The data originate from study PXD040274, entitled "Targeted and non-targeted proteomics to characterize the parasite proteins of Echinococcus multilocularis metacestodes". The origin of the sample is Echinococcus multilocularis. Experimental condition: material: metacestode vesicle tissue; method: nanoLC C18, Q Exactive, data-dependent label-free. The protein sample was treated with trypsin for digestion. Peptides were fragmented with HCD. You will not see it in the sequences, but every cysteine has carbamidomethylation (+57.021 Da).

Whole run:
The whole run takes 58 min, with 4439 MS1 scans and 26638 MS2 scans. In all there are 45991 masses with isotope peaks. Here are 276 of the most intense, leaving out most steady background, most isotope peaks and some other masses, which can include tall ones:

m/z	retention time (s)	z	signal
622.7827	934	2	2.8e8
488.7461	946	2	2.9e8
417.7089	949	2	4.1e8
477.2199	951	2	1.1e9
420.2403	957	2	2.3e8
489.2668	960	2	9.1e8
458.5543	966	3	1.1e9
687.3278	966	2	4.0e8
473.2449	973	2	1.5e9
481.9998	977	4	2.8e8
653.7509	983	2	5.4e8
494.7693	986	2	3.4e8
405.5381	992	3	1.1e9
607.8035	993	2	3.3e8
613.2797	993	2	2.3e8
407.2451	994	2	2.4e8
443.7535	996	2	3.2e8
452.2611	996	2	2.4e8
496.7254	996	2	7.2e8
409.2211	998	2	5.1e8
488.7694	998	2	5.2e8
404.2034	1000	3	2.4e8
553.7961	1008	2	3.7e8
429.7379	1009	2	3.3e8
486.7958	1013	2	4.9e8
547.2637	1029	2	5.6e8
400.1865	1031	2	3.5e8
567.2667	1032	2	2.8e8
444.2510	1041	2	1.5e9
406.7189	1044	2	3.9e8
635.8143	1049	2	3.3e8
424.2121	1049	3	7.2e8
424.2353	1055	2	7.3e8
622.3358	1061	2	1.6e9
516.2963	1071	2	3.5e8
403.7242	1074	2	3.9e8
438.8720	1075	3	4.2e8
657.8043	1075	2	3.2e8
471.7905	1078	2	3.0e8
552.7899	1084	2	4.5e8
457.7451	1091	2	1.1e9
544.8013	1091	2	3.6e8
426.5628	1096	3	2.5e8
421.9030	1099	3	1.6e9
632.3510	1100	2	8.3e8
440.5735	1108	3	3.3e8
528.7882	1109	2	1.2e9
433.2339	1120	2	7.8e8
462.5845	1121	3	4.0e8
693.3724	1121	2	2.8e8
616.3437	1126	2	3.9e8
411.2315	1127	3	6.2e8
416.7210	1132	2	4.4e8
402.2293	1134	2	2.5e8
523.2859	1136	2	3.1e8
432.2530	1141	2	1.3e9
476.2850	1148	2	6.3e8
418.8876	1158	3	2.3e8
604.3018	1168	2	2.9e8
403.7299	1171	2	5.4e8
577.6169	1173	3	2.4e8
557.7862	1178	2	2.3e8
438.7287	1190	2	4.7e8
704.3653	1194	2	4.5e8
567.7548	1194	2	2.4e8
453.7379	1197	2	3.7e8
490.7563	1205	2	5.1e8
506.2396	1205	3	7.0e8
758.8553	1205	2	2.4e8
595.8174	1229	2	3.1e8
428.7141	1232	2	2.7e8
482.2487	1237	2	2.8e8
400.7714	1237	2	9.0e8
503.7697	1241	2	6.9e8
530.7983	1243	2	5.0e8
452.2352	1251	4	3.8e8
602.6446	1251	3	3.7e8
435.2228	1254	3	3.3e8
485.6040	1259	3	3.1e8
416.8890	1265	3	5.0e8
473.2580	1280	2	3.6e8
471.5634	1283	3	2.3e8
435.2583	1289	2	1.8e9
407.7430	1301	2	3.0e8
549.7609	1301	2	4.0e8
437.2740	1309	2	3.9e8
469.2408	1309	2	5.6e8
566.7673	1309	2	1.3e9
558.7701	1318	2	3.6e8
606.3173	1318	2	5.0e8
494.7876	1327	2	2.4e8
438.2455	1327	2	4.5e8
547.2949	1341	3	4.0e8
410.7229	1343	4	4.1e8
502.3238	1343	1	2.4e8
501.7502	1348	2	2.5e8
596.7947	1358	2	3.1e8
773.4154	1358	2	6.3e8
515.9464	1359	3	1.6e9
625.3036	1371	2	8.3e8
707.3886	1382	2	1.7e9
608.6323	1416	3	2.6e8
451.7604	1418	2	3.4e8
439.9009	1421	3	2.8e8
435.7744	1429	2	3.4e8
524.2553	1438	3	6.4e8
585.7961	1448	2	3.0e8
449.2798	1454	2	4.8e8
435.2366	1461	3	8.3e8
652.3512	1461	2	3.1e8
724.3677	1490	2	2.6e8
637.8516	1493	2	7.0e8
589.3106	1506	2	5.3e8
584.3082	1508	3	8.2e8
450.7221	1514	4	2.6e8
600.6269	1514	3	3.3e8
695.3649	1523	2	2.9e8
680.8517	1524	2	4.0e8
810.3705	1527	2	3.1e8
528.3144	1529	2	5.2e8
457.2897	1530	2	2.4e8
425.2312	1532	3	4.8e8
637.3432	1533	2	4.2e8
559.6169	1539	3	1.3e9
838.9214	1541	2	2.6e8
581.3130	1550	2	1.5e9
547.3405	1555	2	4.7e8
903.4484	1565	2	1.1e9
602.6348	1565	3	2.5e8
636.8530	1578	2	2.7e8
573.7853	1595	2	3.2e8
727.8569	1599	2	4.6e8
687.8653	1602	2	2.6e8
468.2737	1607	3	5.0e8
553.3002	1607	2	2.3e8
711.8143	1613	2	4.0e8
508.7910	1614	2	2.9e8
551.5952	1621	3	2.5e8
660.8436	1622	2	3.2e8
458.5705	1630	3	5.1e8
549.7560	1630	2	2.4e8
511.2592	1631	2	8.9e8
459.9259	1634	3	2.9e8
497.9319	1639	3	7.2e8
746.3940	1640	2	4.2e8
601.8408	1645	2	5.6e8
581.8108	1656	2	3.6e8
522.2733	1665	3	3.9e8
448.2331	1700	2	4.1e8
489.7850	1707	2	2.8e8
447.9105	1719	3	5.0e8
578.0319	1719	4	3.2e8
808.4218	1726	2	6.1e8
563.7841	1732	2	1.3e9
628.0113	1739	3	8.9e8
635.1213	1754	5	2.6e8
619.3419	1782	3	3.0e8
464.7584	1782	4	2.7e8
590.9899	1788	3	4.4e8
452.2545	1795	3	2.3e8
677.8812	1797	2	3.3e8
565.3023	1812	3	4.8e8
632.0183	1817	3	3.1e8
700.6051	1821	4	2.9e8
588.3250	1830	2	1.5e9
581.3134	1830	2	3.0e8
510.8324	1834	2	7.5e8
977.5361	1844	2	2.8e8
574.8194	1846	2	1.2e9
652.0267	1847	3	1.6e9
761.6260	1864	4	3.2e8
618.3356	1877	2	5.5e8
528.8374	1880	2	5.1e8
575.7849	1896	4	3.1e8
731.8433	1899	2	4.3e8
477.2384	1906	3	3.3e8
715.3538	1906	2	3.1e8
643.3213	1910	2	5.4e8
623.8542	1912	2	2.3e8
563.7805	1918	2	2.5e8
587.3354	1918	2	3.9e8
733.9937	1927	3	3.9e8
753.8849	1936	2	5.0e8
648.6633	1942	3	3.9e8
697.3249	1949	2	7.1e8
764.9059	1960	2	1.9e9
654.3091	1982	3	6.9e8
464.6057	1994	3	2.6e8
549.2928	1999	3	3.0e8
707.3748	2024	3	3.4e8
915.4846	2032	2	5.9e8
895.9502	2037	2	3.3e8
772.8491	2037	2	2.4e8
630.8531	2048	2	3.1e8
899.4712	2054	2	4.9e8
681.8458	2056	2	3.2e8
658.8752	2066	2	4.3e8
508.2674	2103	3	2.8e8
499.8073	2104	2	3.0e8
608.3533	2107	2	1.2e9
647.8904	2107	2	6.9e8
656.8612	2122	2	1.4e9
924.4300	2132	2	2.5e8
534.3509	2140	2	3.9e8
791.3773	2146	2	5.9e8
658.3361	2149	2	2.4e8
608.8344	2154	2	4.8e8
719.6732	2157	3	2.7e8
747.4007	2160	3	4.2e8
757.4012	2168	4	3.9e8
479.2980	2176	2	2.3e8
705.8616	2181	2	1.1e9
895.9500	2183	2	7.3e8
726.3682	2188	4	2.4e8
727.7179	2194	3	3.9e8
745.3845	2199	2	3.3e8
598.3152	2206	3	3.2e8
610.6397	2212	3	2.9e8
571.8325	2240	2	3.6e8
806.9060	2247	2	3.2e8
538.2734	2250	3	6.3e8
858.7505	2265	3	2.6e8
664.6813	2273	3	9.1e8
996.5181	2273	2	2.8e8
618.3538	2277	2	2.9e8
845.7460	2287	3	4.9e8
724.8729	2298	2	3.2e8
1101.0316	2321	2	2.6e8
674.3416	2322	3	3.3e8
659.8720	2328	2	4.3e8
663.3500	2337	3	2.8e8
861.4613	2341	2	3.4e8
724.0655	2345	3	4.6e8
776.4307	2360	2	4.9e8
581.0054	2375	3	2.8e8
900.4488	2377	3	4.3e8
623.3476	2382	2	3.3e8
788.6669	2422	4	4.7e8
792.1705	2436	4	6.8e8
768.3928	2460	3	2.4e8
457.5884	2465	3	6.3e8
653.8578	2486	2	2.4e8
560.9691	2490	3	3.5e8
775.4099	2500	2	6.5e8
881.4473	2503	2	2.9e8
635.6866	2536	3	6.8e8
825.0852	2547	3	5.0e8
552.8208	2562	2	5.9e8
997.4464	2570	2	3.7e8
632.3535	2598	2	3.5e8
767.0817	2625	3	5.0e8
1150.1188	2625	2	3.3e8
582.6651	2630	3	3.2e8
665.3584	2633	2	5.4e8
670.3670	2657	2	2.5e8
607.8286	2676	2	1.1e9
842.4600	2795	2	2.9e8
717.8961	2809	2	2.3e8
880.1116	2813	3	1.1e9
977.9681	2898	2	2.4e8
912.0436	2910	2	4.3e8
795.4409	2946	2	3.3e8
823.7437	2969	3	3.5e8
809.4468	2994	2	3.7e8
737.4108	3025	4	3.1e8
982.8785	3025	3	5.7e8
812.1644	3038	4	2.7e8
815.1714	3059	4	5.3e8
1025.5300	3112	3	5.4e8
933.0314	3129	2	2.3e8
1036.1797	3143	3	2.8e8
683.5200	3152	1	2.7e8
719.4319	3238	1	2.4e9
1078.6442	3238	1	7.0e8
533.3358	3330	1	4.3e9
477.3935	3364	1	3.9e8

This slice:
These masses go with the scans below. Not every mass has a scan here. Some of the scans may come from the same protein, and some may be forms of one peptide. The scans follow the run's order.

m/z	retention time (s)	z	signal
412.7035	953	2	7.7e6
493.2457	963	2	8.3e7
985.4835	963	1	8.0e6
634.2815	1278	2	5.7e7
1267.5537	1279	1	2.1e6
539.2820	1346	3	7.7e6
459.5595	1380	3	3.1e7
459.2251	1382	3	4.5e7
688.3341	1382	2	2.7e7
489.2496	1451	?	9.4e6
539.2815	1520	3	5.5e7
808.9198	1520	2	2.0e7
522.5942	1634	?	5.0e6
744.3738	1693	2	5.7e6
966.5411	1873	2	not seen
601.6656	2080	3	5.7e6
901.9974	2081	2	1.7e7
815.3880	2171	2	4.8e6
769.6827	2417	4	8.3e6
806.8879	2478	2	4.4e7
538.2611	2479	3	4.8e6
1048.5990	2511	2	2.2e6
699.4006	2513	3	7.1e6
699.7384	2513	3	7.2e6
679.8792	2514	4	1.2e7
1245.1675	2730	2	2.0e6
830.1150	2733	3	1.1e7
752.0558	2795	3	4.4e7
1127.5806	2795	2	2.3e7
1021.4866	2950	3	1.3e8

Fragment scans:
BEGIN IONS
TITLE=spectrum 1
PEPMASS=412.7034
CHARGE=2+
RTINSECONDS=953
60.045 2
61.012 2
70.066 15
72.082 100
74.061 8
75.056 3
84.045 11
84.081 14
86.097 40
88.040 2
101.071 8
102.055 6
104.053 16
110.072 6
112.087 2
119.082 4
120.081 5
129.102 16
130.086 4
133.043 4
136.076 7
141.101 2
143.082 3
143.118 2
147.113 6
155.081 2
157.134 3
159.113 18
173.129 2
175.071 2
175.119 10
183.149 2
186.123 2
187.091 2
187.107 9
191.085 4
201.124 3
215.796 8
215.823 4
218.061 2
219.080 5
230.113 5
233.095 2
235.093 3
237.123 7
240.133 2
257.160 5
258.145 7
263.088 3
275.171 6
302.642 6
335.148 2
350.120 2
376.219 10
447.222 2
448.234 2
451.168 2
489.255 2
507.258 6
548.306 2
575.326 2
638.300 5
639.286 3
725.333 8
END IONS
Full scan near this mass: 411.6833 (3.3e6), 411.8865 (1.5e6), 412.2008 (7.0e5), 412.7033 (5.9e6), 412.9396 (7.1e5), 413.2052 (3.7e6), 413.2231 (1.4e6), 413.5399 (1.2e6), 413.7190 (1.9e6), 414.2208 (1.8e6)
Best hit: VSMMTQK, 99%
Source protein: Serine protease inhibitor (serp1, Q8WT41)
Fragment annotation:
* 72.082 = Imm-V
* 159.113 = a2
* 129.102 = y1-H2O
* 104.053 = Imm-M
* 84.081 = Imm-K-NH3
* 84.045 = Imm-Q-NH3
* 376.219 = y3
* 187.107 = b2
* 725.333 = y6
* 74.061 = Imm-T
* 101.071 = Imm-Q
* 258.145 = y2-NH3
* 507.258 = y4
* 275.171 = y2
* 147.113 = y1
* 638.300 = y5
* 230.113 = internal TQ
* 257.160 = y2-H2O
* 219.080 = internal SM
* 191.085 = internal SM-CO
* 130.086 = y1-NH3
* 263.088 = internal MM
* 235.093 = internal MM-CO
* 233.095 = internal MT
* 451.168 = internal SMMT
* 350.120 = internal SMM
* 60.045 = Imm-S

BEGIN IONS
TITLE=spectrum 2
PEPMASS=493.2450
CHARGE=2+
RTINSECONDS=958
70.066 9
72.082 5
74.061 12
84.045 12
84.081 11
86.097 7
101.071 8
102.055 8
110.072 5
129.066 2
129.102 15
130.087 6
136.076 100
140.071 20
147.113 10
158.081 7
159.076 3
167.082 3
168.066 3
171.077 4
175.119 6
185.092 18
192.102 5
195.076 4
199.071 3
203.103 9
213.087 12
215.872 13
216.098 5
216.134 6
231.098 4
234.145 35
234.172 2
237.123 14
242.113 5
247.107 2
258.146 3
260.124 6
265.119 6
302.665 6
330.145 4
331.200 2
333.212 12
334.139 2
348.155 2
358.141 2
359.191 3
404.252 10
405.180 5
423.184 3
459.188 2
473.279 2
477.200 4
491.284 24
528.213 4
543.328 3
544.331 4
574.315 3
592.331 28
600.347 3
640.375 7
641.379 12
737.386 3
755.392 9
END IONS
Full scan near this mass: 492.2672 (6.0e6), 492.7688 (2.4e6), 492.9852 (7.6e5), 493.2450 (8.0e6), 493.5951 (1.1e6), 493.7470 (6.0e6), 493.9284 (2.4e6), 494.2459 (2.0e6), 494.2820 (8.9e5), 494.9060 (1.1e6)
Best hit: ETYTSAVSK, 99%
Source protein: Serine protease inhibitor (serp1, Q8WT41)
Fragment annotation:
* 136.076 = Imm-Y
* 234.145 = y2
* 592.331 = y6
* 491.284 = y5
* 129.102 = y1-H2O
* 237.123 = internal TY-CO
* 213.087 = b2-H2O
* 84.045 = Imm-E-H2O
* 74.061 = Imm-T
* 333.212 = y3
* 84.081 = Imm-K-NH3
* 147.113 = y1
* 404.252 = y4
* 203.103 = a2
* 755.392 = y7
* 102.055 = a1
* 130.087 = y1-NH3
* 265.119 = internal TY
* 216.134 = y2-H2O
* 260.124 = internal TSA
* 72.082 = Imm-V
* 242.113 = internal TSA-H2O
* 231.098 = b2
* 477.200 = b4-H2O
* 258.146 = internal SAV
* 159.076 = internal SA
* 737.386 = y7-H2O
* 423.184 = internal YTSA
* 574.315 = y6-H2O
* 359.191 = internal TSAV
* 473.279 = y5-H2O
* 247.107 = internal TY-H2O

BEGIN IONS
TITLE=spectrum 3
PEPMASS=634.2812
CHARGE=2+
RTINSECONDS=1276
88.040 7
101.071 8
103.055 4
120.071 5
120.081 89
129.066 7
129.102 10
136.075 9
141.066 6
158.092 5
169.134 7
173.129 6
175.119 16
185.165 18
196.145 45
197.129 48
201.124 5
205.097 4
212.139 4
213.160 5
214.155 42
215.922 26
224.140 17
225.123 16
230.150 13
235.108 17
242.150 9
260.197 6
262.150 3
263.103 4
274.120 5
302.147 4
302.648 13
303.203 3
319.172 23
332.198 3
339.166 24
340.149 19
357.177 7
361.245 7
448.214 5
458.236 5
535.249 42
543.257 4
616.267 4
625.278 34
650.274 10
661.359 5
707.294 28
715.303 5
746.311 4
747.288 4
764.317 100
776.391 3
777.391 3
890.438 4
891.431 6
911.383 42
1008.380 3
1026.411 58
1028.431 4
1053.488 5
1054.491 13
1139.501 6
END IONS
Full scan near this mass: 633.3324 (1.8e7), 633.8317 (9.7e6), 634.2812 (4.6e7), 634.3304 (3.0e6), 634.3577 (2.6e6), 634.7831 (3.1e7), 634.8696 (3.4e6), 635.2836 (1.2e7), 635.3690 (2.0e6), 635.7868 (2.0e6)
Best hit: QLDFGGDSEGSR, 99%
Source protein: Serine protease inhibitor (serp1, Q8WT41)
Fragment annotation:
* 764.317 = y8
* 120.081 = Imm-F
* 1026.411 = y10
* 535.249 = y5
* 911.383 = y9
* 214.155 = a2
* 625.278 = precursor-H2O++
* 707.294 = y7
* 339.166 = b3-H2O
* 319.172 = y3
* 340.149 = b3-NH3
* 224.140 = b2-H2O
* 235.108 = internal DF-CO
* 225.123 = b2-NH3
* 175.119 = y1
* 650.274 = y6
* 242.150 = b2
* 101.071 = a1
* 88.040 = Imm-D
* 357.177 = b3
* 1139.501 = y11
* 448.214 = y4
* 715.303 = b7-H2O
* 158.092 = y1-NH3
* 263.103 = internal DF
* 302.147 = y3-NH3
* 205.097 = internal FG
* 746.311 = y8-H2O
* 747.288 = y8-NH3
* 543.257 = b5-H2O
* 262.150 = y2

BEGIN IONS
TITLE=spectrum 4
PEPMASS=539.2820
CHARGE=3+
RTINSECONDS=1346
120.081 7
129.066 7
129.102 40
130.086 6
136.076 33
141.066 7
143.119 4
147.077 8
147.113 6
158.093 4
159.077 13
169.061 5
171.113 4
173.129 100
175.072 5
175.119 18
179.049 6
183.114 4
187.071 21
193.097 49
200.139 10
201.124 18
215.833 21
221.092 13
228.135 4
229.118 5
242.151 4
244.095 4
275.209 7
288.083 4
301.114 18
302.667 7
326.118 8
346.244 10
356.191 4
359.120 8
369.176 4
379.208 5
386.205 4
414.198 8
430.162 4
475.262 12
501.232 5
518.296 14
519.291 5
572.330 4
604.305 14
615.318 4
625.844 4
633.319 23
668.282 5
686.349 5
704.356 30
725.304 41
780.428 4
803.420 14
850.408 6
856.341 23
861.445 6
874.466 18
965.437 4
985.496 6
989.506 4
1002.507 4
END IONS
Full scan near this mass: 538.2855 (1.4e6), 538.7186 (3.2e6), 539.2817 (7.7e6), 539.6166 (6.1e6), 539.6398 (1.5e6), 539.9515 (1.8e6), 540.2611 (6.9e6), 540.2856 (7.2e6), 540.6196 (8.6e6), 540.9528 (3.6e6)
Best hit: SLGENLQAVADGDAKK, 99%
Source protein: Serine protease inhibitor (serp1, Q8WT41)
Fragment annotation:
* 173.129 = a2
* 129.102 = y1-H2O
* 704.356 = y7
* 633.319 = y6
* 301.114 = internal GEN
* 874.466 = y9
* 201.124 = b2
* 518.296 = y5
* 803.420 = y8
* 346.244 = y3
* 414.198 = internal LGEN
* 359.120 = internal ADGD
* 275.209 = y2
* 985.496 = y10-NH3
* 147.113 = y1
* 130.086 = y1-NH3
* 501.232 = b5
* 686.349 = y7-H2O
* 242.151 = internal AVA
* 369.176 = b4-H2O
* 356.191 = internal NLQ
* 244.095 = internal ADG
* 1002.507 = y10
* 288.083 = internal DGD
* 183.114 = b2-H2O
* 615.318 = y12++
Likely also present: GYMGECGFR, 2+, precursor 538.72. Ions: y1 175.119, b2 221.092, y3 379.208, y5 668.282, y6 725.304, y7 856.341

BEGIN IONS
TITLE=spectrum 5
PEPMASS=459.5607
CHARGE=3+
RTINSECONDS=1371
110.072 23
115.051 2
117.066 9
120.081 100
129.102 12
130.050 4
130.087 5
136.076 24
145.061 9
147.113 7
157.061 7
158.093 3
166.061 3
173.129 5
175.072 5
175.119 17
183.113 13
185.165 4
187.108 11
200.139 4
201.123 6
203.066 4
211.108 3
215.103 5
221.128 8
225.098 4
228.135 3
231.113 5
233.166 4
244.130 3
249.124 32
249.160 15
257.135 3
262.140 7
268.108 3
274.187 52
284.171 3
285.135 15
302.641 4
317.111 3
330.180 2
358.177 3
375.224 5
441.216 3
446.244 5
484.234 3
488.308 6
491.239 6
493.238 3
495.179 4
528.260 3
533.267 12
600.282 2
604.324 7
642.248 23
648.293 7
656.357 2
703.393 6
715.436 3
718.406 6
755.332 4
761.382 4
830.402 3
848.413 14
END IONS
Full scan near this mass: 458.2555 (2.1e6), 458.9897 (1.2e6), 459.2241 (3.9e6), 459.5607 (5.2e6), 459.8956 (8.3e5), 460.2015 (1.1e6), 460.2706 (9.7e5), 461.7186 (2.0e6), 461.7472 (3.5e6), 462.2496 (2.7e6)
Best hit: SGVFHSLDSGDVR via the M+1 peak, 99%
Source protein: Serine protease inhibitor (serp1, Q8WT41)
Fragment annotation:
* 120.081 = Imm-F
* 274.187 = y2
* 110.072 = Imm-H
* 175.119 = y1
* 285.135 = internal FH
* 848.413 = y8
* 183.113 = internal SL-H2O
* 533.267 = y5
* 187.108 = internal DV-CO
* 145.061 = b2
* 117.066 = a2
* 648.293 = y6
* 201.123 = internal SL
* 215.103 = internal DV
* 175.072 = internal DS-CO
* 173.129 = internal SL-CO
* 203.066 = internal DS
* 225.098 = internal HS
* 761.382 = y7
* 493.238 = y9++
* 158.093 = y1-NH3
* 830.402 = y8-H2O
* 484.234 = y9-H2O++
* 528.260 = b5
* 244.130 = b3

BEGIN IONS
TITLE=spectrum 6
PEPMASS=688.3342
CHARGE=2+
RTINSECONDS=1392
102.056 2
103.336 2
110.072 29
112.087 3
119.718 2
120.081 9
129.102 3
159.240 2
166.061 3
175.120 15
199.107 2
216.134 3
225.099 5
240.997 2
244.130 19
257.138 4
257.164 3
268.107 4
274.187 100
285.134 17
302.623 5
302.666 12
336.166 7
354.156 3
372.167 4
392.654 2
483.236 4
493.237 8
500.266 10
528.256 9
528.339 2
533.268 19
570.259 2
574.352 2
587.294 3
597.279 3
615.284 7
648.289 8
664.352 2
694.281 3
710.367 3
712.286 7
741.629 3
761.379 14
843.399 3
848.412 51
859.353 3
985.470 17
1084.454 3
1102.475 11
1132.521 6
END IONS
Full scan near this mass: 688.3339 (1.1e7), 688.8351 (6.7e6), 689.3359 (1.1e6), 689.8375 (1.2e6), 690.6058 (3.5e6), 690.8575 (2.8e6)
Best hit: SGVFHSLDSGDVR, 99%
Source protein: Serine protease inhibitor (serp1, Q8WT41)
Fragment annotation:
* 274.187 = y2
* 848.412 = y8
* 110.072 = Imm-H
* 533.268 = y5
* 244.130 = b3
* 285.134 = internal FH
* 985.470 = y9
* 175.120 = y1
* 761.379 = y7
* 1102.475 = b11
* 528.256 = b5
* 120.081 = Imm-F
* 648.289 = y6
* 493.237 = y9++
* 615.284 = b6
* 225.099 = internal HS
* 372.167 = internal FHS
* 257.138 = internal FH-CO
* 597.279 = b6-H2O
* 710.367 = b7-H2O
* 843.399 = b8
* 354.156 = internal FHS-H2O
* 112.087 = Imm-R-NH3
* 587.294 = a6
* 257.164 = y2-NH3
* 1084.454 = b11-H2O
* 216.134 = a3

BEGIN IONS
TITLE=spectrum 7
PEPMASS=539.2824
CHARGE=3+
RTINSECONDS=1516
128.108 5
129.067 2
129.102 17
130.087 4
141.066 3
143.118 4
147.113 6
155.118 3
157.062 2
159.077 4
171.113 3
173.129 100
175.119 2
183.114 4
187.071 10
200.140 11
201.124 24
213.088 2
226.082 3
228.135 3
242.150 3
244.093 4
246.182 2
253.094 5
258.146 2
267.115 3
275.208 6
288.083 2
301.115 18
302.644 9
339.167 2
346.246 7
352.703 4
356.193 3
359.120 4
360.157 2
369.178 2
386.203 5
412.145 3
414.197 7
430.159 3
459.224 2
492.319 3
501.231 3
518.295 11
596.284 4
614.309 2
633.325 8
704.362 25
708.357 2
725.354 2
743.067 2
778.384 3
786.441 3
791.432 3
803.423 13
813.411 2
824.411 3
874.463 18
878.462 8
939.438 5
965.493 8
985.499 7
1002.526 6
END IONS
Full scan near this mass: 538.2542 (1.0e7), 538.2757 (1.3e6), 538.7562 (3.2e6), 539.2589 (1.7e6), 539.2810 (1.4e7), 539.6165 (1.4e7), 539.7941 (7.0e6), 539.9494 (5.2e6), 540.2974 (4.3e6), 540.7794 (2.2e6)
Same precursor as scan 4, but 3 min later. Recurring here: that scan's y2, y3, y5, y6, y7, y8, y9 and y10.
Best hit: SLGENLQAVADGDAKK, 99%
Source protein: Serine protease inhibitor (serp1, Q8WT41)
Fragment annotation:
* 173.129 = a2
* 704.362 = y7
* 201.124 = b2
* 874.463 = y9
* 301.115 = internal GEN
* 129.102 = y1-H2O
* 803.423 = y8
* 518.295 = y5
* 200.140 = internal AK
* 187.071 = internal GE
* 633.325 = y6
* 346.246 = y3
* 985.499 = y10-NH3
* 414.197 = internal LGEN
* 147.113 = y1
* 275.208 = y2
* 1002.526 = y10
* 359.120 = internal ADGD
* 159.077 = internal GE-CO
* 143.118 = internal LG-CO
* 130.087 = y1-NH3
* 183.114 = b2-H2O
* 244.093 = internal EN
* 242.150 = internal LQ
* 228.135 = internal NL
* 356.193 = internal NLQ
* 171.113 = internal LG
* 501.231 = b5
* 226.082 = internal EN-H2O
* 288.083 = internal DGD
* 369.178 = b4-H2O
* 813.411 = b8
* 258.146 = b3
* 708.357 = y14++
* 725.354 = b7-NH3
Likely also present: LSSSPDFVVK, 2+, precursor 539.79. Ions: y2 246.182, y4 492.319, y7 791.432, y8 878.462, y9 965.493

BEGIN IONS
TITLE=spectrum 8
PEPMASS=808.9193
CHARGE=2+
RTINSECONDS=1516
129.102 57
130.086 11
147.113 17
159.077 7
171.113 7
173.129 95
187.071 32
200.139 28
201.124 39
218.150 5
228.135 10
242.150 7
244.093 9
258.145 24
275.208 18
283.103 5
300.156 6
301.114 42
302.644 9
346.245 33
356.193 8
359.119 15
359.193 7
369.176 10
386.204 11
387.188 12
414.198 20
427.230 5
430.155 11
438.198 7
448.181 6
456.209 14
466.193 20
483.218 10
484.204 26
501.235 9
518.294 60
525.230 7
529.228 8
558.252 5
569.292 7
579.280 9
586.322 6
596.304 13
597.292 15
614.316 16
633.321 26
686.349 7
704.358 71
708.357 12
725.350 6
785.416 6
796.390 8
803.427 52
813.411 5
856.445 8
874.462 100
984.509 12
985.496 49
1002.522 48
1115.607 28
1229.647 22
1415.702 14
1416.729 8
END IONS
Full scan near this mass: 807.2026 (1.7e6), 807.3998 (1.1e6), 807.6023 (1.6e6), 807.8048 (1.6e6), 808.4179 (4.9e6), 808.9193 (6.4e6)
Best hit: SLGENLQAVADGDAKK via the M+1 peak, 99%
Source protein: Serine protease inhibitor (serp1, Q8WT41)
Fragment annotation:
* 874.462 = y9
* 173.129 = a2
* 704.358 = y7
* 518.294 = y5
* 129.102 = y1-H2O
* 803.427 = y8
* 985.496 = y10-NH3
* 1002.522 = y10
* 301.114 = internal GEN
* 201.124 = b2
* 346.245 = y3
* 187.071 = internal GE
* 1115.607 = y11
* 200.139 = internal AK
* 484.204 = b5-NH3
* 633.321 = y6
* 258.145 = b3
* 1229.647 = y12
* 414.198 = internal LGEN
* 275.208 = y2
* 147.113 = y1
* 614.316 = b6
* 597.292 = b6-NH3
* 359.119 = internal ADGD
* 1415.702 = y14
* 596.304 = b6-H2O
* 984.509 = y10-H2O
* 708.357 = y14++
* 387.188 = b4
* 130.086 = y1-NH3
* 228.135 = internal NL
* 483.218 = b5-H2O
* 369.176 = b4-H2O
* 501.235 = b5
* 244.093 = internal EN
* 356.193 = internal NLQ
* 856.445 = y9-H2O
* 796.390 = b8-NH3
* 171.113 = internal LG
* 159.077 = internal GE-CO
* 359.193 = a4
* 242.150 = internal LQ
* 686.349 = y7-H2O
* 725.350 = b7-NH3
* 586.322 = a6
* 300.156 = internal LGE
* 785.416 = y8-H2O
* 283.103 = internal GEN-H2O
* 427.230 = internal NLQA
* 813.411 = b8

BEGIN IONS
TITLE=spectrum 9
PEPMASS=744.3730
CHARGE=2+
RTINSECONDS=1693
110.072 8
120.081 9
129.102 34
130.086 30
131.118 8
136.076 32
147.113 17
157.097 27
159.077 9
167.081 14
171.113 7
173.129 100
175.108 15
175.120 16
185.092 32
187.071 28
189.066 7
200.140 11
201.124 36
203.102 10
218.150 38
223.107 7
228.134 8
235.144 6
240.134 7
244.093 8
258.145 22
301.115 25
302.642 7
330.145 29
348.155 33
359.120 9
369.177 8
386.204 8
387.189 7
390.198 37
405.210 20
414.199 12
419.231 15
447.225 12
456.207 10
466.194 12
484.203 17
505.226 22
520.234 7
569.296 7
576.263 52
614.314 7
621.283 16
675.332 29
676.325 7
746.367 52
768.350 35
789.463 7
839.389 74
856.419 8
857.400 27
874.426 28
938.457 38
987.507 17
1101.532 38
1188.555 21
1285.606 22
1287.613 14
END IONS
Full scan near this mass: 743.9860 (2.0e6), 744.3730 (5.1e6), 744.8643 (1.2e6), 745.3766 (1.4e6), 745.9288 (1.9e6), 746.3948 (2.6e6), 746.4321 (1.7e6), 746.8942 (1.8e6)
Compared with scan 4, this peptide measures about 128.09 Da lighter. The peaks in common include scan 4's b2 and y1. Shifted by that mass: that scan's y3 to 218.150 (y2 here), y5 to 390.198 (y4 here), y6 to 505.226 (y5 here), y7 to 576.263 (y6 here), y8 to 675.332 (y7 here).
Best hit: SLGENLQAVADGDAK, 99%
Source protein: Serine protease inhibitor (serp1, Q8WT41)
Fragment annotation:
* 173.129 = a2
* 576.263 = y6
* 746.367 = y8
* 218.150 = y2
* 390.198 = y4
* 201.124 = b2
* 129.102 = y1-H2O
* 130.086 = y1-NH3
* 675.332 = y7
* 187.071 = internal GE
* 874.426 = y9
* 857.400 = y9-NH3
* 301.115 = internal GEN
* 505.226 = y5
* 258.145 = b3
* 484.203 = b5-NH3
* 147.113 = y1
* 987.507 = y10
* 1287.613 = y13
* 414.199 = internal LGEN
* 200.140 = y2-H2O
* 359.120 = internal ADGD
* 159.077 = internal GE-CO
* 369.177 = b4-H2O
* 244.093 = internal EN
* 856.419 = y9-H2O
* 228.134 = internal NL
* 614.314 = b6
* 387.189 = b4
* 171.113 = internal LG
* 240.134 = b3-H2O

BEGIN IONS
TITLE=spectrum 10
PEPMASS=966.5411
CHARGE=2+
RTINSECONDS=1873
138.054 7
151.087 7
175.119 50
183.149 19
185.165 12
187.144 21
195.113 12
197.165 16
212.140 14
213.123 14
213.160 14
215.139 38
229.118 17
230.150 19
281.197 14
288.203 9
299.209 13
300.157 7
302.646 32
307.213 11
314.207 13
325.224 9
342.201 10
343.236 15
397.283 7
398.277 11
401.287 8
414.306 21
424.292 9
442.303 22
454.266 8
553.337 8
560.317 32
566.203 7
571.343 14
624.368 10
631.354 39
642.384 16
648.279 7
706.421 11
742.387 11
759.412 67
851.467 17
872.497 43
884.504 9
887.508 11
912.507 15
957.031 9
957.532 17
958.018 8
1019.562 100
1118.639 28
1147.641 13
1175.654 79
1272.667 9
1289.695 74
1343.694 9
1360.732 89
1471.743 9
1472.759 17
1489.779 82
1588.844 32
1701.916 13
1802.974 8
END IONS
Best hit: KTLVEANGVFIQAGSQIR via the M+1 peak, 99%
Source protein: Serine protease inhibitor (serp1, Q8WT41)
Fragment annotation:
* 1019.562 = y9
* 1360.732 = y13
* 1489.779 = y14
* 1175.654 = y11
* 1289.695 = y12
* 759.412 = y7
* 175.119 = y1
* 872.497 = y8
* 631.354 = y6
* 215.139 = internal TL
* 1588.844 = y15
* 560.317 = y5
* 1118.639 = y10
* 442.303 = b4
* 414.306 = a4
* 187.144 = internal TL-CO
* 230.150 = b2
* 851.467 = y16++
* 229.118 = internal VE
* 957.532 = precursor-NH3++
* 1472.759 = y14-NH3
* 642.384 = b6
* 912.507 = b9
* 343.236 = b3
* 212.140 = b2-H2O
* 213.123 = b2-NH3
* 213.160 = internal LV
* 571.343 = b5
* 314.207 = internal TLV
* 1701.916 = y16
* 185.165 = internal LV-CO
* 742.387 = y7-NH3
* 342.201 = internal LVE
* 624.368 = b6-H2O
* 424.292 = b4-H2O
* 1343.694 = y13-NH3
* 1272.667 = y12-NH3
* 957.031 = precursor-H2O++
* 325.224 = b3-H2O
* 288.203 = y2
* 1802.974 = y17
* 553.337 = b5-H2O
* 300.157 = internal VEA

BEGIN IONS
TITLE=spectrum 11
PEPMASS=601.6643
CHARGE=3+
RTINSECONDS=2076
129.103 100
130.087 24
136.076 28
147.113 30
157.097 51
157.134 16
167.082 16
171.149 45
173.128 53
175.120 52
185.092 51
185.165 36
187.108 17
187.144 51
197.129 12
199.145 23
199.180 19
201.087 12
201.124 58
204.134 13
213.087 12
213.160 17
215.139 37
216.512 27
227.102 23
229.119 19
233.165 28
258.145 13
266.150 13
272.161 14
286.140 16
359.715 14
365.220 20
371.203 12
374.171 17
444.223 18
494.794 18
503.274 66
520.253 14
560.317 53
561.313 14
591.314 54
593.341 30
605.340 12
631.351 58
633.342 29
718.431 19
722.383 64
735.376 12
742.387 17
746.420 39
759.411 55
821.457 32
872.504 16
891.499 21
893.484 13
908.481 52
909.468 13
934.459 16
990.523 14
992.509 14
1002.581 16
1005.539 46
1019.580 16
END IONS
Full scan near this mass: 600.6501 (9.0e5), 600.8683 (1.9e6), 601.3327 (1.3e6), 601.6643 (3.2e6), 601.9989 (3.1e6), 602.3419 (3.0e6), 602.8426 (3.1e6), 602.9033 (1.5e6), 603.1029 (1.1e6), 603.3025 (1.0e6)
Best hit: TLVEANGVFIQAGSQIR, 90%
Source protein: Serine protease inhibitor (serp1, Q8WT41)
Fragment annotation:
* 631.351 = y6
* 759.411 = y7
* 560.317 = y5
* 175.120 = y1
* 187.144 = a2
* 215.139 = b2
* 742.387 = y7-NH3
* 872.504 = y8
* 1019.580 = y9
* 371.203 = y7-H2O++
* 197.129 = b2-H2O
Likely also present: AYRELLFTTDPEFAK, 3+, precursor 600.98. Ions: y1 147.113, y3 365.220, b4 520.253, y5 591.314, b5 633.342, b6 746.420

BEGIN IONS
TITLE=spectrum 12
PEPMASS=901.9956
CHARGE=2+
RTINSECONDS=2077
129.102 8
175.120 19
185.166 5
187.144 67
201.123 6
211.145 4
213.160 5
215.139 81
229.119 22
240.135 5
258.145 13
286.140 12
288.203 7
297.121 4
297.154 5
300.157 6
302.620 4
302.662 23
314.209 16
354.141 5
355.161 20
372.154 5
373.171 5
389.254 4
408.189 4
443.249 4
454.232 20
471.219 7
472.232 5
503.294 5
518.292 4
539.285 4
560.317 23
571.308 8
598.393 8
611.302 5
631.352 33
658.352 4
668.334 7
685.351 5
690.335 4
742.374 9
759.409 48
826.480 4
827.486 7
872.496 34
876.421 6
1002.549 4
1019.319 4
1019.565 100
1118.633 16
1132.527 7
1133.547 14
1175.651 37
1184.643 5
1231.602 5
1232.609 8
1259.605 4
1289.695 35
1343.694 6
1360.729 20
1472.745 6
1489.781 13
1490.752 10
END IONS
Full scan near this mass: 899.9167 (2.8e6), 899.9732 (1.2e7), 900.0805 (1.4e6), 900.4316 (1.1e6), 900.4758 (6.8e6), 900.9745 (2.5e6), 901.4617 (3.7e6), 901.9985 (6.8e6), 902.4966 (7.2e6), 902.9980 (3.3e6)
Same neutral mass as scan 11, at another charge and at about the same time. Recurring here: that scan's b2, y1, y5, y6, y7, y8 and y9.
Best hit: TLVEANGVFIQAGSQIR, 99%
Source protein: Serine protease inhibitor (serp1, Q8WT41)
Fragment annotation:
* 1019.565 = y9
* 215.139 = b2
* 187.144 = a2
* 759.409 = y7
* 1175.651 = y11
* 1289.695 = y12
* 872.496 = y8
* 631.352 = y6
* 560.317 = y5
* 229.119 = internal VE
* 1360.729 = y13
* 175.120 = y1
* 314.209 = b3
* 1118.633 = y10
* 1489.781 = y14
* 288.203 = y2
* 300.157 = internal VEA
* 201.123 = internal VE-CO
* 1472.745 = y14-NH3
* 685.351 = b7
* 372.154 = internal EANG
* 185.166 = internal LV-CO
* 213.160 = internal LV
* 611.302 = b6-NH3
* 503.294 = y4
* 443.249 = b4

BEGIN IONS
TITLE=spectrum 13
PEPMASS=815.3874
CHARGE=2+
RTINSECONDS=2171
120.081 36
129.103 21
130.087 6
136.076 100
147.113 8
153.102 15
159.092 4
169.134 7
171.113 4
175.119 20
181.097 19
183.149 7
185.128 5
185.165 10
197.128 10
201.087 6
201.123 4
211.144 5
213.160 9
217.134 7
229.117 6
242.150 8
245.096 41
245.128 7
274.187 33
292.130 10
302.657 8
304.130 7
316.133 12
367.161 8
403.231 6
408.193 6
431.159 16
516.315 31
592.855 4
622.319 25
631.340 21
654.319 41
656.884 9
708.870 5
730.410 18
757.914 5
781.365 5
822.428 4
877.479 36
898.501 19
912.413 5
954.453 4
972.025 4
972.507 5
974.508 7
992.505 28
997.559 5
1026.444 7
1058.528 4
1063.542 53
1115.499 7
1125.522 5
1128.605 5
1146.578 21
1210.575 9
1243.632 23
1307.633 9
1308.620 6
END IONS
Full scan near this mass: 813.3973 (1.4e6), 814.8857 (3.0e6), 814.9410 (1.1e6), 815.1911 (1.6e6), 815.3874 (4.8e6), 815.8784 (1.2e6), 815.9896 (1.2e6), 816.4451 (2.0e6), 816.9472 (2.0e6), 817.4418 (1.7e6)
Best hit: ASYPM(+15.99)ADFVDLEVR via the M+1 peak, 99%
Source protein: Serine protease inhibitor (serp1, Q8WT41)
Fragment annotation:
* 136.076 = Imm-Y
* 1063.542 = y9
* 245.096 = internal PM(+15.99)
* 654.319 = y11++
* 877.479 = y7
* 120.081 = Imm-F
* 274.187 = y2
* 516.315 = y4
* 992.505 = y8
* 622.319 = y11-CH4SO++
* 1243.632 = y11-CH4SO
* 1146.578 = y10-CH4SO
* 631.340 = y5
* 175.119 = y1
* 730.410 = y6
* 431.159 = internal PM(+15.99)AD
* 316.133 = internal PM(+15.99)A
* 1307.633 = y11
* 1210.575 = y10
* 304.130 = b3-H2O
* 229.117 = internal DL
* 403.231 = y3
* 201.123 = internal DL-CO

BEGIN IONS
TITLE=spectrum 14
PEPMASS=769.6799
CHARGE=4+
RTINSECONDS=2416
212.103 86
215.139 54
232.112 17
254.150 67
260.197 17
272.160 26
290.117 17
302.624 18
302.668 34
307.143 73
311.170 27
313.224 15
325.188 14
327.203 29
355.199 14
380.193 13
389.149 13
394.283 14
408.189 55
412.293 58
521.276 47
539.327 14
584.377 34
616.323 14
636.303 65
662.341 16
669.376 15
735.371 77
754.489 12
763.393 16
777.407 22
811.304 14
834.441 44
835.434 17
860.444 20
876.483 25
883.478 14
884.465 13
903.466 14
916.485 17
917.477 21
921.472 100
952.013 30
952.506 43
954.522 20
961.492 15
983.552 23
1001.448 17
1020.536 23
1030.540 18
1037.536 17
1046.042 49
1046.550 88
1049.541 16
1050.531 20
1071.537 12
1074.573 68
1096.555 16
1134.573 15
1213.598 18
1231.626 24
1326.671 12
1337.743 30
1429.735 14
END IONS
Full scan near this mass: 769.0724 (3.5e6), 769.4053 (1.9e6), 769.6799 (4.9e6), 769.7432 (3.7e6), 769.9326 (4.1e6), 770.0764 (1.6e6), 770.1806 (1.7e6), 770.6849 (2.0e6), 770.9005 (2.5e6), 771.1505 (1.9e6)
Best hit: ALKVPFETHEM(+15.99)LIVLPEKNDGLPNLLK via the M+1 peak, 90%
Source protein: Serine protease inhibitor (serp1, Q8WT41)
Fragment annotation:
* 412.293 = b4
* 584.377 = y5
* 1337.743 = y12
* 983.552 = y9
* 260.197 = y2
* 313.224 = b3
* 669.376 = y12++
* 394.283 = b4-H2O
* 754.489 = y7

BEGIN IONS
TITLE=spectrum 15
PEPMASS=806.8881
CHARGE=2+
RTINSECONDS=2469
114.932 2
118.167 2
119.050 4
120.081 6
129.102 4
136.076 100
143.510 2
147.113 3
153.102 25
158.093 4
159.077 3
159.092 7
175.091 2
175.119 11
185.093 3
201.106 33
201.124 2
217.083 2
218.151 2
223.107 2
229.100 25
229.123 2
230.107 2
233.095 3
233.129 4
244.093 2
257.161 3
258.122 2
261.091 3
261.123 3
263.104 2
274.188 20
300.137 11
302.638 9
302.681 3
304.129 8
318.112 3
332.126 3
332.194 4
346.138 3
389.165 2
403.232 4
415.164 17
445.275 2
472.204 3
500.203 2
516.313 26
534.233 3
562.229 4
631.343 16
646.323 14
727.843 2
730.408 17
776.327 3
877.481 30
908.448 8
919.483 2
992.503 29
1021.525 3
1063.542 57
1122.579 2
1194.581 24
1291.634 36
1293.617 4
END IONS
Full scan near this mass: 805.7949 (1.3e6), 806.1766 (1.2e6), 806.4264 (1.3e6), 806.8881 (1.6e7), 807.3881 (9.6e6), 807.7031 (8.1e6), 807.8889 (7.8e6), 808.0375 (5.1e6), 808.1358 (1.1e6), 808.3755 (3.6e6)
Best hit: ASYPMADFVDLEVR, 99%
Source protein: Serine protease inhibitor (serp1, Q8WT41)
Fragment annotation:
* 136.076 = Imm-Y
* 1063.542 = y9
* 1291.634 = y11
* 201.106 = internal PM-CO
* 877.481 = y7
* 992.503 = y8
* 516.313 = y4
* 229.100 = internal PM
* 1194.581 = y10
* 274.188 = y2
* 415.164 = internal PMAD
* 730.408 = y6
* 631.343 = y5
* 646.323 = y11++
* 300.137 = internal PMA
* 175.119 = y1
* 304.129 = b3-H2O
* 120.081 = Imm-F
* 233.129 = internal YP-CO
* 403.232 = y3
* 562.229 = internal PMADF
* 158.093 = y1-NH3
* 318.112 = internal MAD
* 261.123 = internal YP
* 159.077 = b2
* 257.161 = y2-NH3
* 263.104 = internal DF

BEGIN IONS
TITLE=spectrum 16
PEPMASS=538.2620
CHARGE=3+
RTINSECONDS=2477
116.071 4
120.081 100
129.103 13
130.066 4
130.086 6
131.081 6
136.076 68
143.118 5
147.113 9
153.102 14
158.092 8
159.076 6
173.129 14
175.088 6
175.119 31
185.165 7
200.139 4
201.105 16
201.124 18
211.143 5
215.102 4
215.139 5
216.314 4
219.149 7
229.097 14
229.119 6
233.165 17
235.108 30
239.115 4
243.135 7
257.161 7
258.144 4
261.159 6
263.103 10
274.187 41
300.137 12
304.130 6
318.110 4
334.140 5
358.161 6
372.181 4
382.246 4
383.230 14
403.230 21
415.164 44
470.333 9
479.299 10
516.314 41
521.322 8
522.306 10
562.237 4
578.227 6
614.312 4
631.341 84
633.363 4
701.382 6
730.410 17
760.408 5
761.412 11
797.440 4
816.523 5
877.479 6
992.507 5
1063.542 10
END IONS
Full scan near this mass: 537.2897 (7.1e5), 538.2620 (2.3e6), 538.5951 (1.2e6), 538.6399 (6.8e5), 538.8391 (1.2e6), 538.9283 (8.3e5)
The same neutral mass as scan 15, at another charge and at about the same time. Shared peaks include that scan's y2, y3, y4, y5, y6, y7, y8 and y9.
Best hit: ASYPMADFVDLEVR, 99%
Source protein: Serine protease inhibitor (serp1, Q8WT41)
Fragment annotation:
* 120.081 = Imm-F
* 631.341 = y5
* 136.076 = Imm-Y
* 415.164 = internal PMAD
* 274.187 = y2
* 516.314 = y4
* 175.119 = y1
* 235.108 = internal DF-CO
* 403.230 = y3
* 201.124 = internal DL-CO
* 730.410 = y6
* 300.137 = internal PMA
* 1063.542 = y9
* 263.103 = internal DF
* 158.092 = y1-NH3
* 257.161 = y2-NH3
* 243.135 = internal LE
* 358.161 = internal DLE
* 877.479 = y7
* 229.119 = internal DL
* 159.076 = b2
* 304.130 = b3-H2O
* 131.081 = a2
* 992.507 = y8
* 215.139 = internal LE-CO
* 334.140 = internal ADF
* 318.110 = internal MAD
* 614.312 = y5-NH3
* 562.237 = internal PMADF
* 215.102 = internal VD

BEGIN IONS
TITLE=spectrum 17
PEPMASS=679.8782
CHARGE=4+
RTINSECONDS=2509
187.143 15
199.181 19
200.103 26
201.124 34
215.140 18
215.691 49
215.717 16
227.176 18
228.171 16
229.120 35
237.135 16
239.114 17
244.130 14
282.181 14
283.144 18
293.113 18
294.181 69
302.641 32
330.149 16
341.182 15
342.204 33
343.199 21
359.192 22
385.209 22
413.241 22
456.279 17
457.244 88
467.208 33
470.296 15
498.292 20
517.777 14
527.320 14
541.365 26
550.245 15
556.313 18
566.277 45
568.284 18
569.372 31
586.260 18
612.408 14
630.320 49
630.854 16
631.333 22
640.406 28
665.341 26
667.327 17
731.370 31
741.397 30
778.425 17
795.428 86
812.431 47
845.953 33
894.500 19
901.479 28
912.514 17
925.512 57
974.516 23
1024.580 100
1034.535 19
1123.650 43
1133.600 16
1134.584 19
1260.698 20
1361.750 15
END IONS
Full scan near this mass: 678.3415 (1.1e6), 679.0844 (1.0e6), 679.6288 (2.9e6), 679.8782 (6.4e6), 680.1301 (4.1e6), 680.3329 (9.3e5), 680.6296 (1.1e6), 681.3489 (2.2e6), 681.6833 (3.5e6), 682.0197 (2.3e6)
Best hit: VKDLLAQGSITPMTHVVLANAVYFK via the M+1 peak, 99%
Source protein: Serine protease inhibitor (serp1, Q8WT41)
Fragment annotation:
* 1024.580 = y9
* 457.244 = y3
* 795.428 = y14++
* 294.181 = y2
* 925.512 = y8
* 812.431 = y7
* 566.277 = internal PMTHV
* 1123.650 = y10
* 229.120 = internal DL
* 201.124 = internal SI
* 467.208 = internal PMTH
* 845.953 = y15++
* 342.204 = internal DLL
* 569.372 = b5
* 741.397 = y6
* 640.406 = b6
* 200.103 = internal AQ
* 665.341 = internal PMTHVV
* 974.516 = y18++
* 413.241 = b8++
* 359.192 = internal GSIT
* 343.199 = b3
* 1260.698 = y11
* 894.500 = b9-H2O
* 199.181 = internal LL-CO
* 227.176 = internal LL
* 556.313 = y4
* 215.140 = internal IT
* 239.114 = internal TH
* 912.514 = b9
* 456.279 = b4
* 330.149 = internal TPM
* 228.171 = b2
* 630.854 = y11++
* 237.135 = internal HV
* 1361.750 = y12
* 470.296 = internal KDLL
* 187.143 = internal IT-CO
* 244.130 = internal KD
* 612.408 = a6

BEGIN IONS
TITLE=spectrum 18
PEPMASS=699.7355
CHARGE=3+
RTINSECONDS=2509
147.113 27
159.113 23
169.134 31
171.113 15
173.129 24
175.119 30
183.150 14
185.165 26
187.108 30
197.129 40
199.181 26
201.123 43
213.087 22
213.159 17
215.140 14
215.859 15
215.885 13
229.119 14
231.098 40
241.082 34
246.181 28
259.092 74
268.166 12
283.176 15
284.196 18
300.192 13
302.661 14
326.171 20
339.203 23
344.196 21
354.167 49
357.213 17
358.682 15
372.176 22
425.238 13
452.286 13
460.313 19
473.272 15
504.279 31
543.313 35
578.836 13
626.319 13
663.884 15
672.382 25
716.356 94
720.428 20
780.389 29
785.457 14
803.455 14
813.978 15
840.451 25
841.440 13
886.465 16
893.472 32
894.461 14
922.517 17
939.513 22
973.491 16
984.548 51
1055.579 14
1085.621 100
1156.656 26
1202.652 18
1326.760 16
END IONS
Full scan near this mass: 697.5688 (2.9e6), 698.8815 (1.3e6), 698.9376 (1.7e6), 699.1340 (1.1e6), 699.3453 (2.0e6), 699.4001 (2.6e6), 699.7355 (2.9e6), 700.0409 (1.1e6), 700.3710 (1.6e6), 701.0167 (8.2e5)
Best hit: EELVSVLGLAPGKDIDTIVK via the M+1 peak, 99%
Source protein: Serine protease inhibitor (serp1, Q8WT41)
Fragment annotation:
* 1085.621 = y10
* 259.092 = b2
* 354.167 = b3-H2O
* 231.098 = a2
* 543.313 = y10++
* 241.082 = b2-H2O
* 246.181 = y2
* 147.113 = y1
* 1156.656 = y11
* 339.203 = internal GLAP
* 372.176 = b3
* 720.428 = y14++
* 460.313 = y4
* 284.196 = internal LGL
* 357.213 = internal KDI
* 922.517 = b9-H2O
* 1326.760 = y13
* 283.176 = internal PGK
* 663.884 = y13++
* 803.455 = y7
* 578.836 = y11++
* 626.319 = internal PGKDID
* 300.192 = internal LVS

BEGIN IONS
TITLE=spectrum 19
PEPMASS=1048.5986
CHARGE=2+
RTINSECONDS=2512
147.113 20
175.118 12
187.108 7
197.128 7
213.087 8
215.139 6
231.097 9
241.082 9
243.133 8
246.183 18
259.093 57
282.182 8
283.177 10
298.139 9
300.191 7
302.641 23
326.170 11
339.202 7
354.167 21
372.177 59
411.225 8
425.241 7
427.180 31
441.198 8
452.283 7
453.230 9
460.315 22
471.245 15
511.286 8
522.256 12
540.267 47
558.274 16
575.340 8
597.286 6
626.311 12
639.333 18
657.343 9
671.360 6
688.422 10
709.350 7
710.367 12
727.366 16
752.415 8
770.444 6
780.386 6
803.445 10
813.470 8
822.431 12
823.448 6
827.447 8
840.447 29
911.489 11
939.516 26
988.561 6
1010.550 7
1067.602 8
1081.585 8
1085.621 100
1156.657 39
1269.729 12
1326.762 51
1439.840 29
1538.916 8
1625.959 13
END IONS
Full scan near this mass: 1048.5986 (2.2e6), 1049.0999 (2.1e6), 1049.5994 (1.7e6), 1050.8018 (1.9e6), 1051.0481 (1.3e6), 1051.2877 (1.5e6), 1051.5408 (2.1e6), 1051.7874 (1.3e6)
Best hit: EELVSVLGLAPGKDIDTIVK, 99%
Source protein: Serine protease inhibitor (serp1, Q8WT41)
Fragment annotation:
* 1085.621 = y10
* 372.177 = b3
* 259.093 = b2
* 1326.762 = y13
* 540.267 = b5-H2O
* 1156.657 = y11
* 1439.840 = y14
* 460.315 = y4
* 354.167 = b3-H2O
* 147.113 = y1
* 246.183 = y2
* 639.333 = b6-H2O
* 558.274 = b5
* 471.245 = b4
* 1625.959 = y16
* 1269.729 = y12
* 626.311 = internal PGKDID
* 688.422 = y6
* 803.445 = y7
* 283.177 = internal PGK
* 453.230 = b4-H2O
* 231.097 = a2
* 241.082 = b2-H2O
* 657.343 = b6
* 511.286 = internal PGKDI
* 1067.602 = y10-H2O
* 575.340 = y5
* 752.415 = b7-H2O
* 243.133 = internal EL
* 813.470 = y16++
* 282.182 = internal LAP
* 1538.916 = y15
* 827.447 = b8
* 300.191 = internal LVS
* 187.108 = internal VS
* 339.202 = internal GLAP
* 197.128 = internal TI-H2O
* 988.561 = y9
* 770.444 = b7
* 215.139 = internal TI

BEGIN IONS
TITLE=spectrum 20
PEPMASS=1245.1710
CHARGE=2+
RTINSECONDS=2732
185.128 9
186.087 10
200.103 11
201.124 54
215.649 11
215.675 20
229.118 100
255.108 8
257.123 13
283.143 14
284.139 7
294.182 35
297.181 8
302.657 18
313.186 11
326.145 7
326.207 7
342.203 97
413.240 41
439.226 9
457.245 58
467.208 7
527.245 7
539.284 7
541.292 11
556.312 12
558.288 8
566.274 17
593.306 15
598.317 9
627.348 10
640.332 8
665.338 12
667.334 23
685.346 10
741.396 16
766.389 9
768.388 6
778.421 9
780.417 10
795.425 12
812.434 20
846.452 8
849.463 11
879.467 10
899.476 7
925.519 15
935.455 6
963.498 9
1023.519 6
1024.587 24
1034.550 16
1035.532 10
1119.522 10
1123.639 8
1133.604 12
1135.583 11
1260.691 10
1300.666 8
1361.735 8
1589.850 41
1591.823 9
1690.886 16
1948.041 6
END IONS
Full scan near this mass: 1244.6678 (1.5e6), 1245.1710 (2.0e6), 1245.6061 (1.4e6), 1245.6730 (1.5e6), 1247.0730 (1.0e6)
Best hit: DLLAQGSITPMTHVVLANAVYFK via the M+1 peak, 99%
Source protein: Serine protease inhibitor (serp1, Q8WT41)
Fragment annotation:
* 229.118 = b2
* 342.203 = b3
* 457.245 = y3
* 201.124 = a2
* 413.240 = b4
* 1589.850 = y14
* 294.182 = y2
* 1024.587 = y9
* 667.334 = b7-H2O
* 812.434 = y7
* 566.274 = internal PMTHV
* 1690.886 = y15
* 741.396 = y6
* 925.519 = y8
* 257.123 = internal AQG
* 795.425 = y14++
* 556.312 = y4
* 200.103 = internal AQ
* 541.292 = b5
* 313.186 = internal LAQ
* 1260.691 = y11
* 685.346 = b7
* 627.348 = y5
* 780.417 = b8-H2O
* 186.087 = internal QG
* 598.317 = b6
* 185.128 = internal LA
* 1123.639 = y10
* 1361.735 = y12
* 467.208 = internal PMTH
* 539.284 = y4-NH3
* 899.476 = b9
* 1948.041 = y18

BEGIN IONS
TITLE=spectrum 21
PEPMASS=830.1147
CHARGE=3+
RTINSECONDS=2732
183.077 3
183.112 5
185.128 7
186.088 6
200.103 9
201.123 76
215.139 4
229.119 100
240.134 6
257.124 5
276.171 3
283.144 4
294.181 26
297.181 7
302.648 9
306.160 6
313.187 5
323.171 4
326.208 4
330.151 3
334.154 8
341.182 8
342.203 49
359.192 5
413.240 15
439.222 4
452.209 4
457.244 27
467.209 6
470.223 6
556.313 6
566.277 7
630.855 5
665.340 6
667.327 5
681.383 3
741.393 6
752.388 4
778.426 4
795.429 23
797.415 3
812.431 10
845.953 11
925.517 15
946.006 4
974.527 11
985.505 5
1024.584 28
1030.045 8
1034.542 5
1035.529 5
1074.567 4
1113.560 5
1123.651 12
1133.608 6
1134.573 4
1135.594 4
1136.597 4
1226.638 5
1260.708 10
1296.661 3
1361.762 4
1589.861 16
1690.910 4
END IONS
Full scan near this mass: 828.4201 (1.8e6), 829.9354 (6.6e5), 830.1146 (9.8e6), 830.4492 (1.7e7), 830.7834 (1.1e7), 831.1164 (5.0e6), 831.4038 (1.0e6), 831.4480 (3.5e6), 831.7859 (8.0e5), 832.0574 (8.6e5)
Best hit: DLLAQGSITPMTHVVLANAVYFK, 99%
Source protein: Serine protease inhibitor (serp1, Q8WT41)
Fragment annotation:
* 229.119 = b2
* 201.123 = a2
* 342.203 = b3
* 1024.584 = y9
* 457.244 = y3
* 294.181 = y2
* 795.429 = y14++
* 1589.861 = y14
* 413.240 = b4
* 925.517 = y8
* 1123.651 = y10
* 974.527 = y18++
* 845.953 = y15++
* 812.431 = y7
* 1260.708 = y11
* 200.103 = internal AQ
* 1030.045 = y19-NH3++
* 185.128 = internal LA
* 566.277 = internal PMTHV
* 741.393 = y6
* 665.340 = internal PMTHVV
* 467.209 = internal PMTH
* 556.313 = y4
* 186.088 = internal QG
* 359.192 = internal GSIT
* 257.124 = internal AQG
* 630.855 = y11++
* 313.187 = internal LAQ
* 1690.910 = y15
* 215.139 = internal IT
* 946.006 = y17++
* 1361.762 = y12
* 276.171 = y2-H2O
* 330.151 = internal TPM
* 681.383 = y12++

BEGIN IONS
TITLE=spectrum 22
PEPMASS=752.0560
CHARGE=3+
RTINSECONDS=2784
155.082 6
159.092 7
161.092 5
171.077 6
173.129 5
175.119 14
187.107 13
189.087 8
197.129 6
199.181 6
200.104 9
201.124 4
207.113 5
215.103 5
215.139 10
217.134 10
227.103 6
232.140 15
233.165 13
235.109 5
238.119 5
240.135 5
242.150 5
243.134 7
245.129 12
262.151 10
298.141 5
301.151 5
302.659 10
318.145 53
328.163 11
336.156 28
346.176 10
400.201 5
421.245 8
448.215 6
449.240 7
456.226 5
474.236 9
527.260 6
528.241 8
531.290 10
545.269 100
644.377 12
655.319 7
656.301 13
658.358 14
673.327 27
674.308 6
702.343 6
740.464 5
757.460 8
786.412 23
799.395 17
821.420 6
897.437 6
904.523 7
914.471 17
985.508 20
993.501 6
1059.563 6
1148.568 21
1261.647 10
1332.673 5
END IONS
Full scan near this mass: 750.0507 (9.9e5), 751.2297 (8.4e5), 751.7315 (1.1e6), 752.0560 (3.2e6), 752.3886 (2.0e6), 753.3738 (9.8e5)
Best hit: TSFIPFTQALYAQLQPSEGR, 99%
Source protein: Serine protease inhibitor (serp1, Q8WT41)
Fragment annotation:
* 545.269 = y5
* 318.145 = b3-H2O
* 336.156 = b3
* 673.327 = y6
* 786.412 = y7
* 1148.568 = y10
* 985.508 = y9
* 914.471 = y8
* 232.140 = y2
* 175.119 = y1
* 658.358 = internal PFTQAL
* 656.301 = y6-NH3
* 245.129 = internal PF
* 328.163 = y6-H2O++
* 217.134 = internal PF-CO
* 1261.647 = y11
* 346.176 = internal PFT
* 474.236 = internal PFTQ
* 200.104 = internal QA
* 528.241 = y5-NH3
* 189.087 = b2
* 421.245 = a4
* 449.240 = b4
* 655.319 = y6-H2O
* 897.437 = y8-NH3
* 527.260 = y5-H2O
* 993.501 = b9
* 448.215 = y4
* 171.077 = b2-H2O
* 161.092 = a2
* 301.151 = internal TQA
* 235.109 = internal SF
* 242.150 = internal QL
* 207.113 = internal SF-CO

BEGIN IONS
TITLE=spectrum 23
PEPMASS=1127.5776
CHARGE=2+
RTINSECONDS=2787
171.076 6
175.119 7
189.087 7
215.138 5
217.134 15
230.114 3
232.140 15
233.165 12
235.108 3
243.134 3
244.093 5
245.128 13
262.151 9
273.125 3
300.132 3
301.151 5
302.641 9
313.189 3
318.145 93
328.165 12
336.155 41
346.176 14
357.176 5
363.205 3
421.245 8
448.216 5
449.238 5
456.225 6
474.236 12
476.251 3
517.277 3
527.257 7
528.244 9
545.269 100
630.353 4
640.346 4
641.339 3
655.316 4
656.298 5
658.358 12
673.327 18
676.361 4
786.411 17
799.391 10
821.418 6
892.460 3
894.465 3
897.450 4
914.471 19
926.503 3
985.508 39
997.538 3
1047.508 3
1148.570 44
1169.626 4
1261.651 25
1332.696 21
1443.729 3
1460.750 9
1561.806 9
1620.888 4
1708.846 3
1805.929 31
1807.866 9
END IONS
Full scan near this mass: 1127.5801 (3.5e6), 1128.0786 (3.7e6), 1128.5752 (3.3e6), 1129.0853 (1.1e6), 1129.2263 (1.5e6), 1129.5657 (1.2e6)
Same neutral mass as scan 22, at another charge and at about the same time. Shared peaks include that scan's y4, y5, y6, y7, y8, y9, y10 and y11.
Best hit: TSFIPFTQALYAQLQPSEGR, 99%
Source protein: Serine protease inhibitor (serp1, Q8WT41)
Fragment annotation:
* 545.269 = y5
* 318.145 = b3-H2O
* 1148.570 = y10
* 336.155 = b3
* 985.508 = y9
* 1805.929 = y16
* 1261.651 = y11
* 1332.696 = y12
* 914.471 = y8
* 673.327 = y6
* 786.411 = y7
* 217.134 = internal PF-CO
* 232.140 = y2
* 346.176 = internal PFT
* 245.128 = internal PF
* 474.236 = internal PFTQ
* 328.165 = internal PFT-H2O
* 658.358 = internal PFTQAL
* 1460.750 = y13
* 528.244 = y5-NH3
* 1561.806 = y14
* 421.245 = a4
* 175.119 = y1
* 189.087 = b2
* 527.257 = y5-H2O
* 171.076 = b2-H2O
* 656.298 = y6-NH3
* 449.238 = b4
* 301.151 = internal TQA
* 448.216 = y4
* 897.450 = y8-NH3
* 655.316 = y6-H2O
* 230.114 = internal TQ
* 894.465 = y16-H2O++
* 235.108 = internal SF
* 313.189 = internal QAL
* 1443.729 = y13-NH3
* 476.251 = internal QALY

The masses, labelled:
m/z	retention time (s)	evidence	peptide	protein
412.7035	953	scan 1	VSMMTQK	serp1
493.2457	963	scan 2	ETYTSAVSK	serp1
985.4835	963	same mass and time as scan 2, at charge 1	ETYTSAVSK	serp1
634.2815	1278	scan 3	QLDFGGDSEGSR	serp1
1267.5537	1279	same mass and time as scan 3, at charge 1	QLDFGGDSEGSR	serp1
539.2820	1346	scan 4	SLGENLQAVADGDAKK	serp1
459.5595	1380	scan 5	SGVFHSLDSGDVR via the M+1 peak	serp1
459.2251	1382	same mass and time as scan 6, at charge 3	SGVFHSLDSGDVR	serp1
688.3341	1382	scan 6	SGVFHSLDSGDVR	serp1
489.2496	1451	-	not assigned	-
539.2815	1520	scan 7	SLGENLQAVADGDAKK	serp1
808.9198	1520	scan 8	SLGENLQAVADGDAKK via the M+1 peak	serp1
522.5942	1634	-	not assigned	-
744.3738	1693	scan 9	SLGENLQAVADGDAK	serp1
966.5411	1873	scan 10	KTLVEANGVFIQAGSQIR via the M+1 peak	serp1
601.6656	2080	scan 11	TLVEANGVFIQAGSQIR	serp1
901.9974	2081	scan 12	TLVEANGVFIQAGSQIR	serp1
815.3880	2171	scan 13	ASYPM(+15.99)ADFVDLEVR via the M+1 peak	serp1
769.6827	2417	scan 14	ALKVPFETHEM(+15.99)LIVLPEKNDGLPNLLK via the M+1 peak	serp1
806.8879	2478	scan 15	ASYPMADFVDLEVR	serp1
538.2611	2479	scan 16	ASYPMADFVDLEVR	serp1
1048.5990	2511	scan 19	EELVSVLGLAPGKDIDTIVK	serp1
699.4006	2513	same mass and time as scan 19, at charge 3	EELVSVLGLAPGKDIDTIVK	serp1
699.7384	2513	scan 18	EELVSVLGLAPGKDIDTIVK via the M+1 peak	serp1
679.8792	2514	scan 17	VKDLLAQGSITPMTHVVLANAVYFK via the M+1 peak	serp1
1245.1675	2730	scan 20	DLLAQGSITPMTHVVLANAVYFK via the M+1 peak	serp1
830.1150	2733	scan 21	DLLAQGSITPMTHVVLANAVYFK	serp1
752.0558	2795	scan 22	TSFIPFTQALYAQLQPSEGR	serp1
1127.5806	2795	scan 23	TSFIPFTQALYAQLQPSEGR	serp1
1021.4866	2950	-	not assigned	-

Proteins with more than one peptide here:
- Scans 1, 2, 3, 4, 5, 6, 7, 8, 9, 10, 11, 12, 13, 14, 15, 16, 17, 18, 19, 20, 21, 22 and 23: 14 peptides of Serine protease inhibitor (serp1, Q8WT41). These scans cover residues 5-24, 51-112, 120-131, 146-170 and 185-245 of its 382 residues.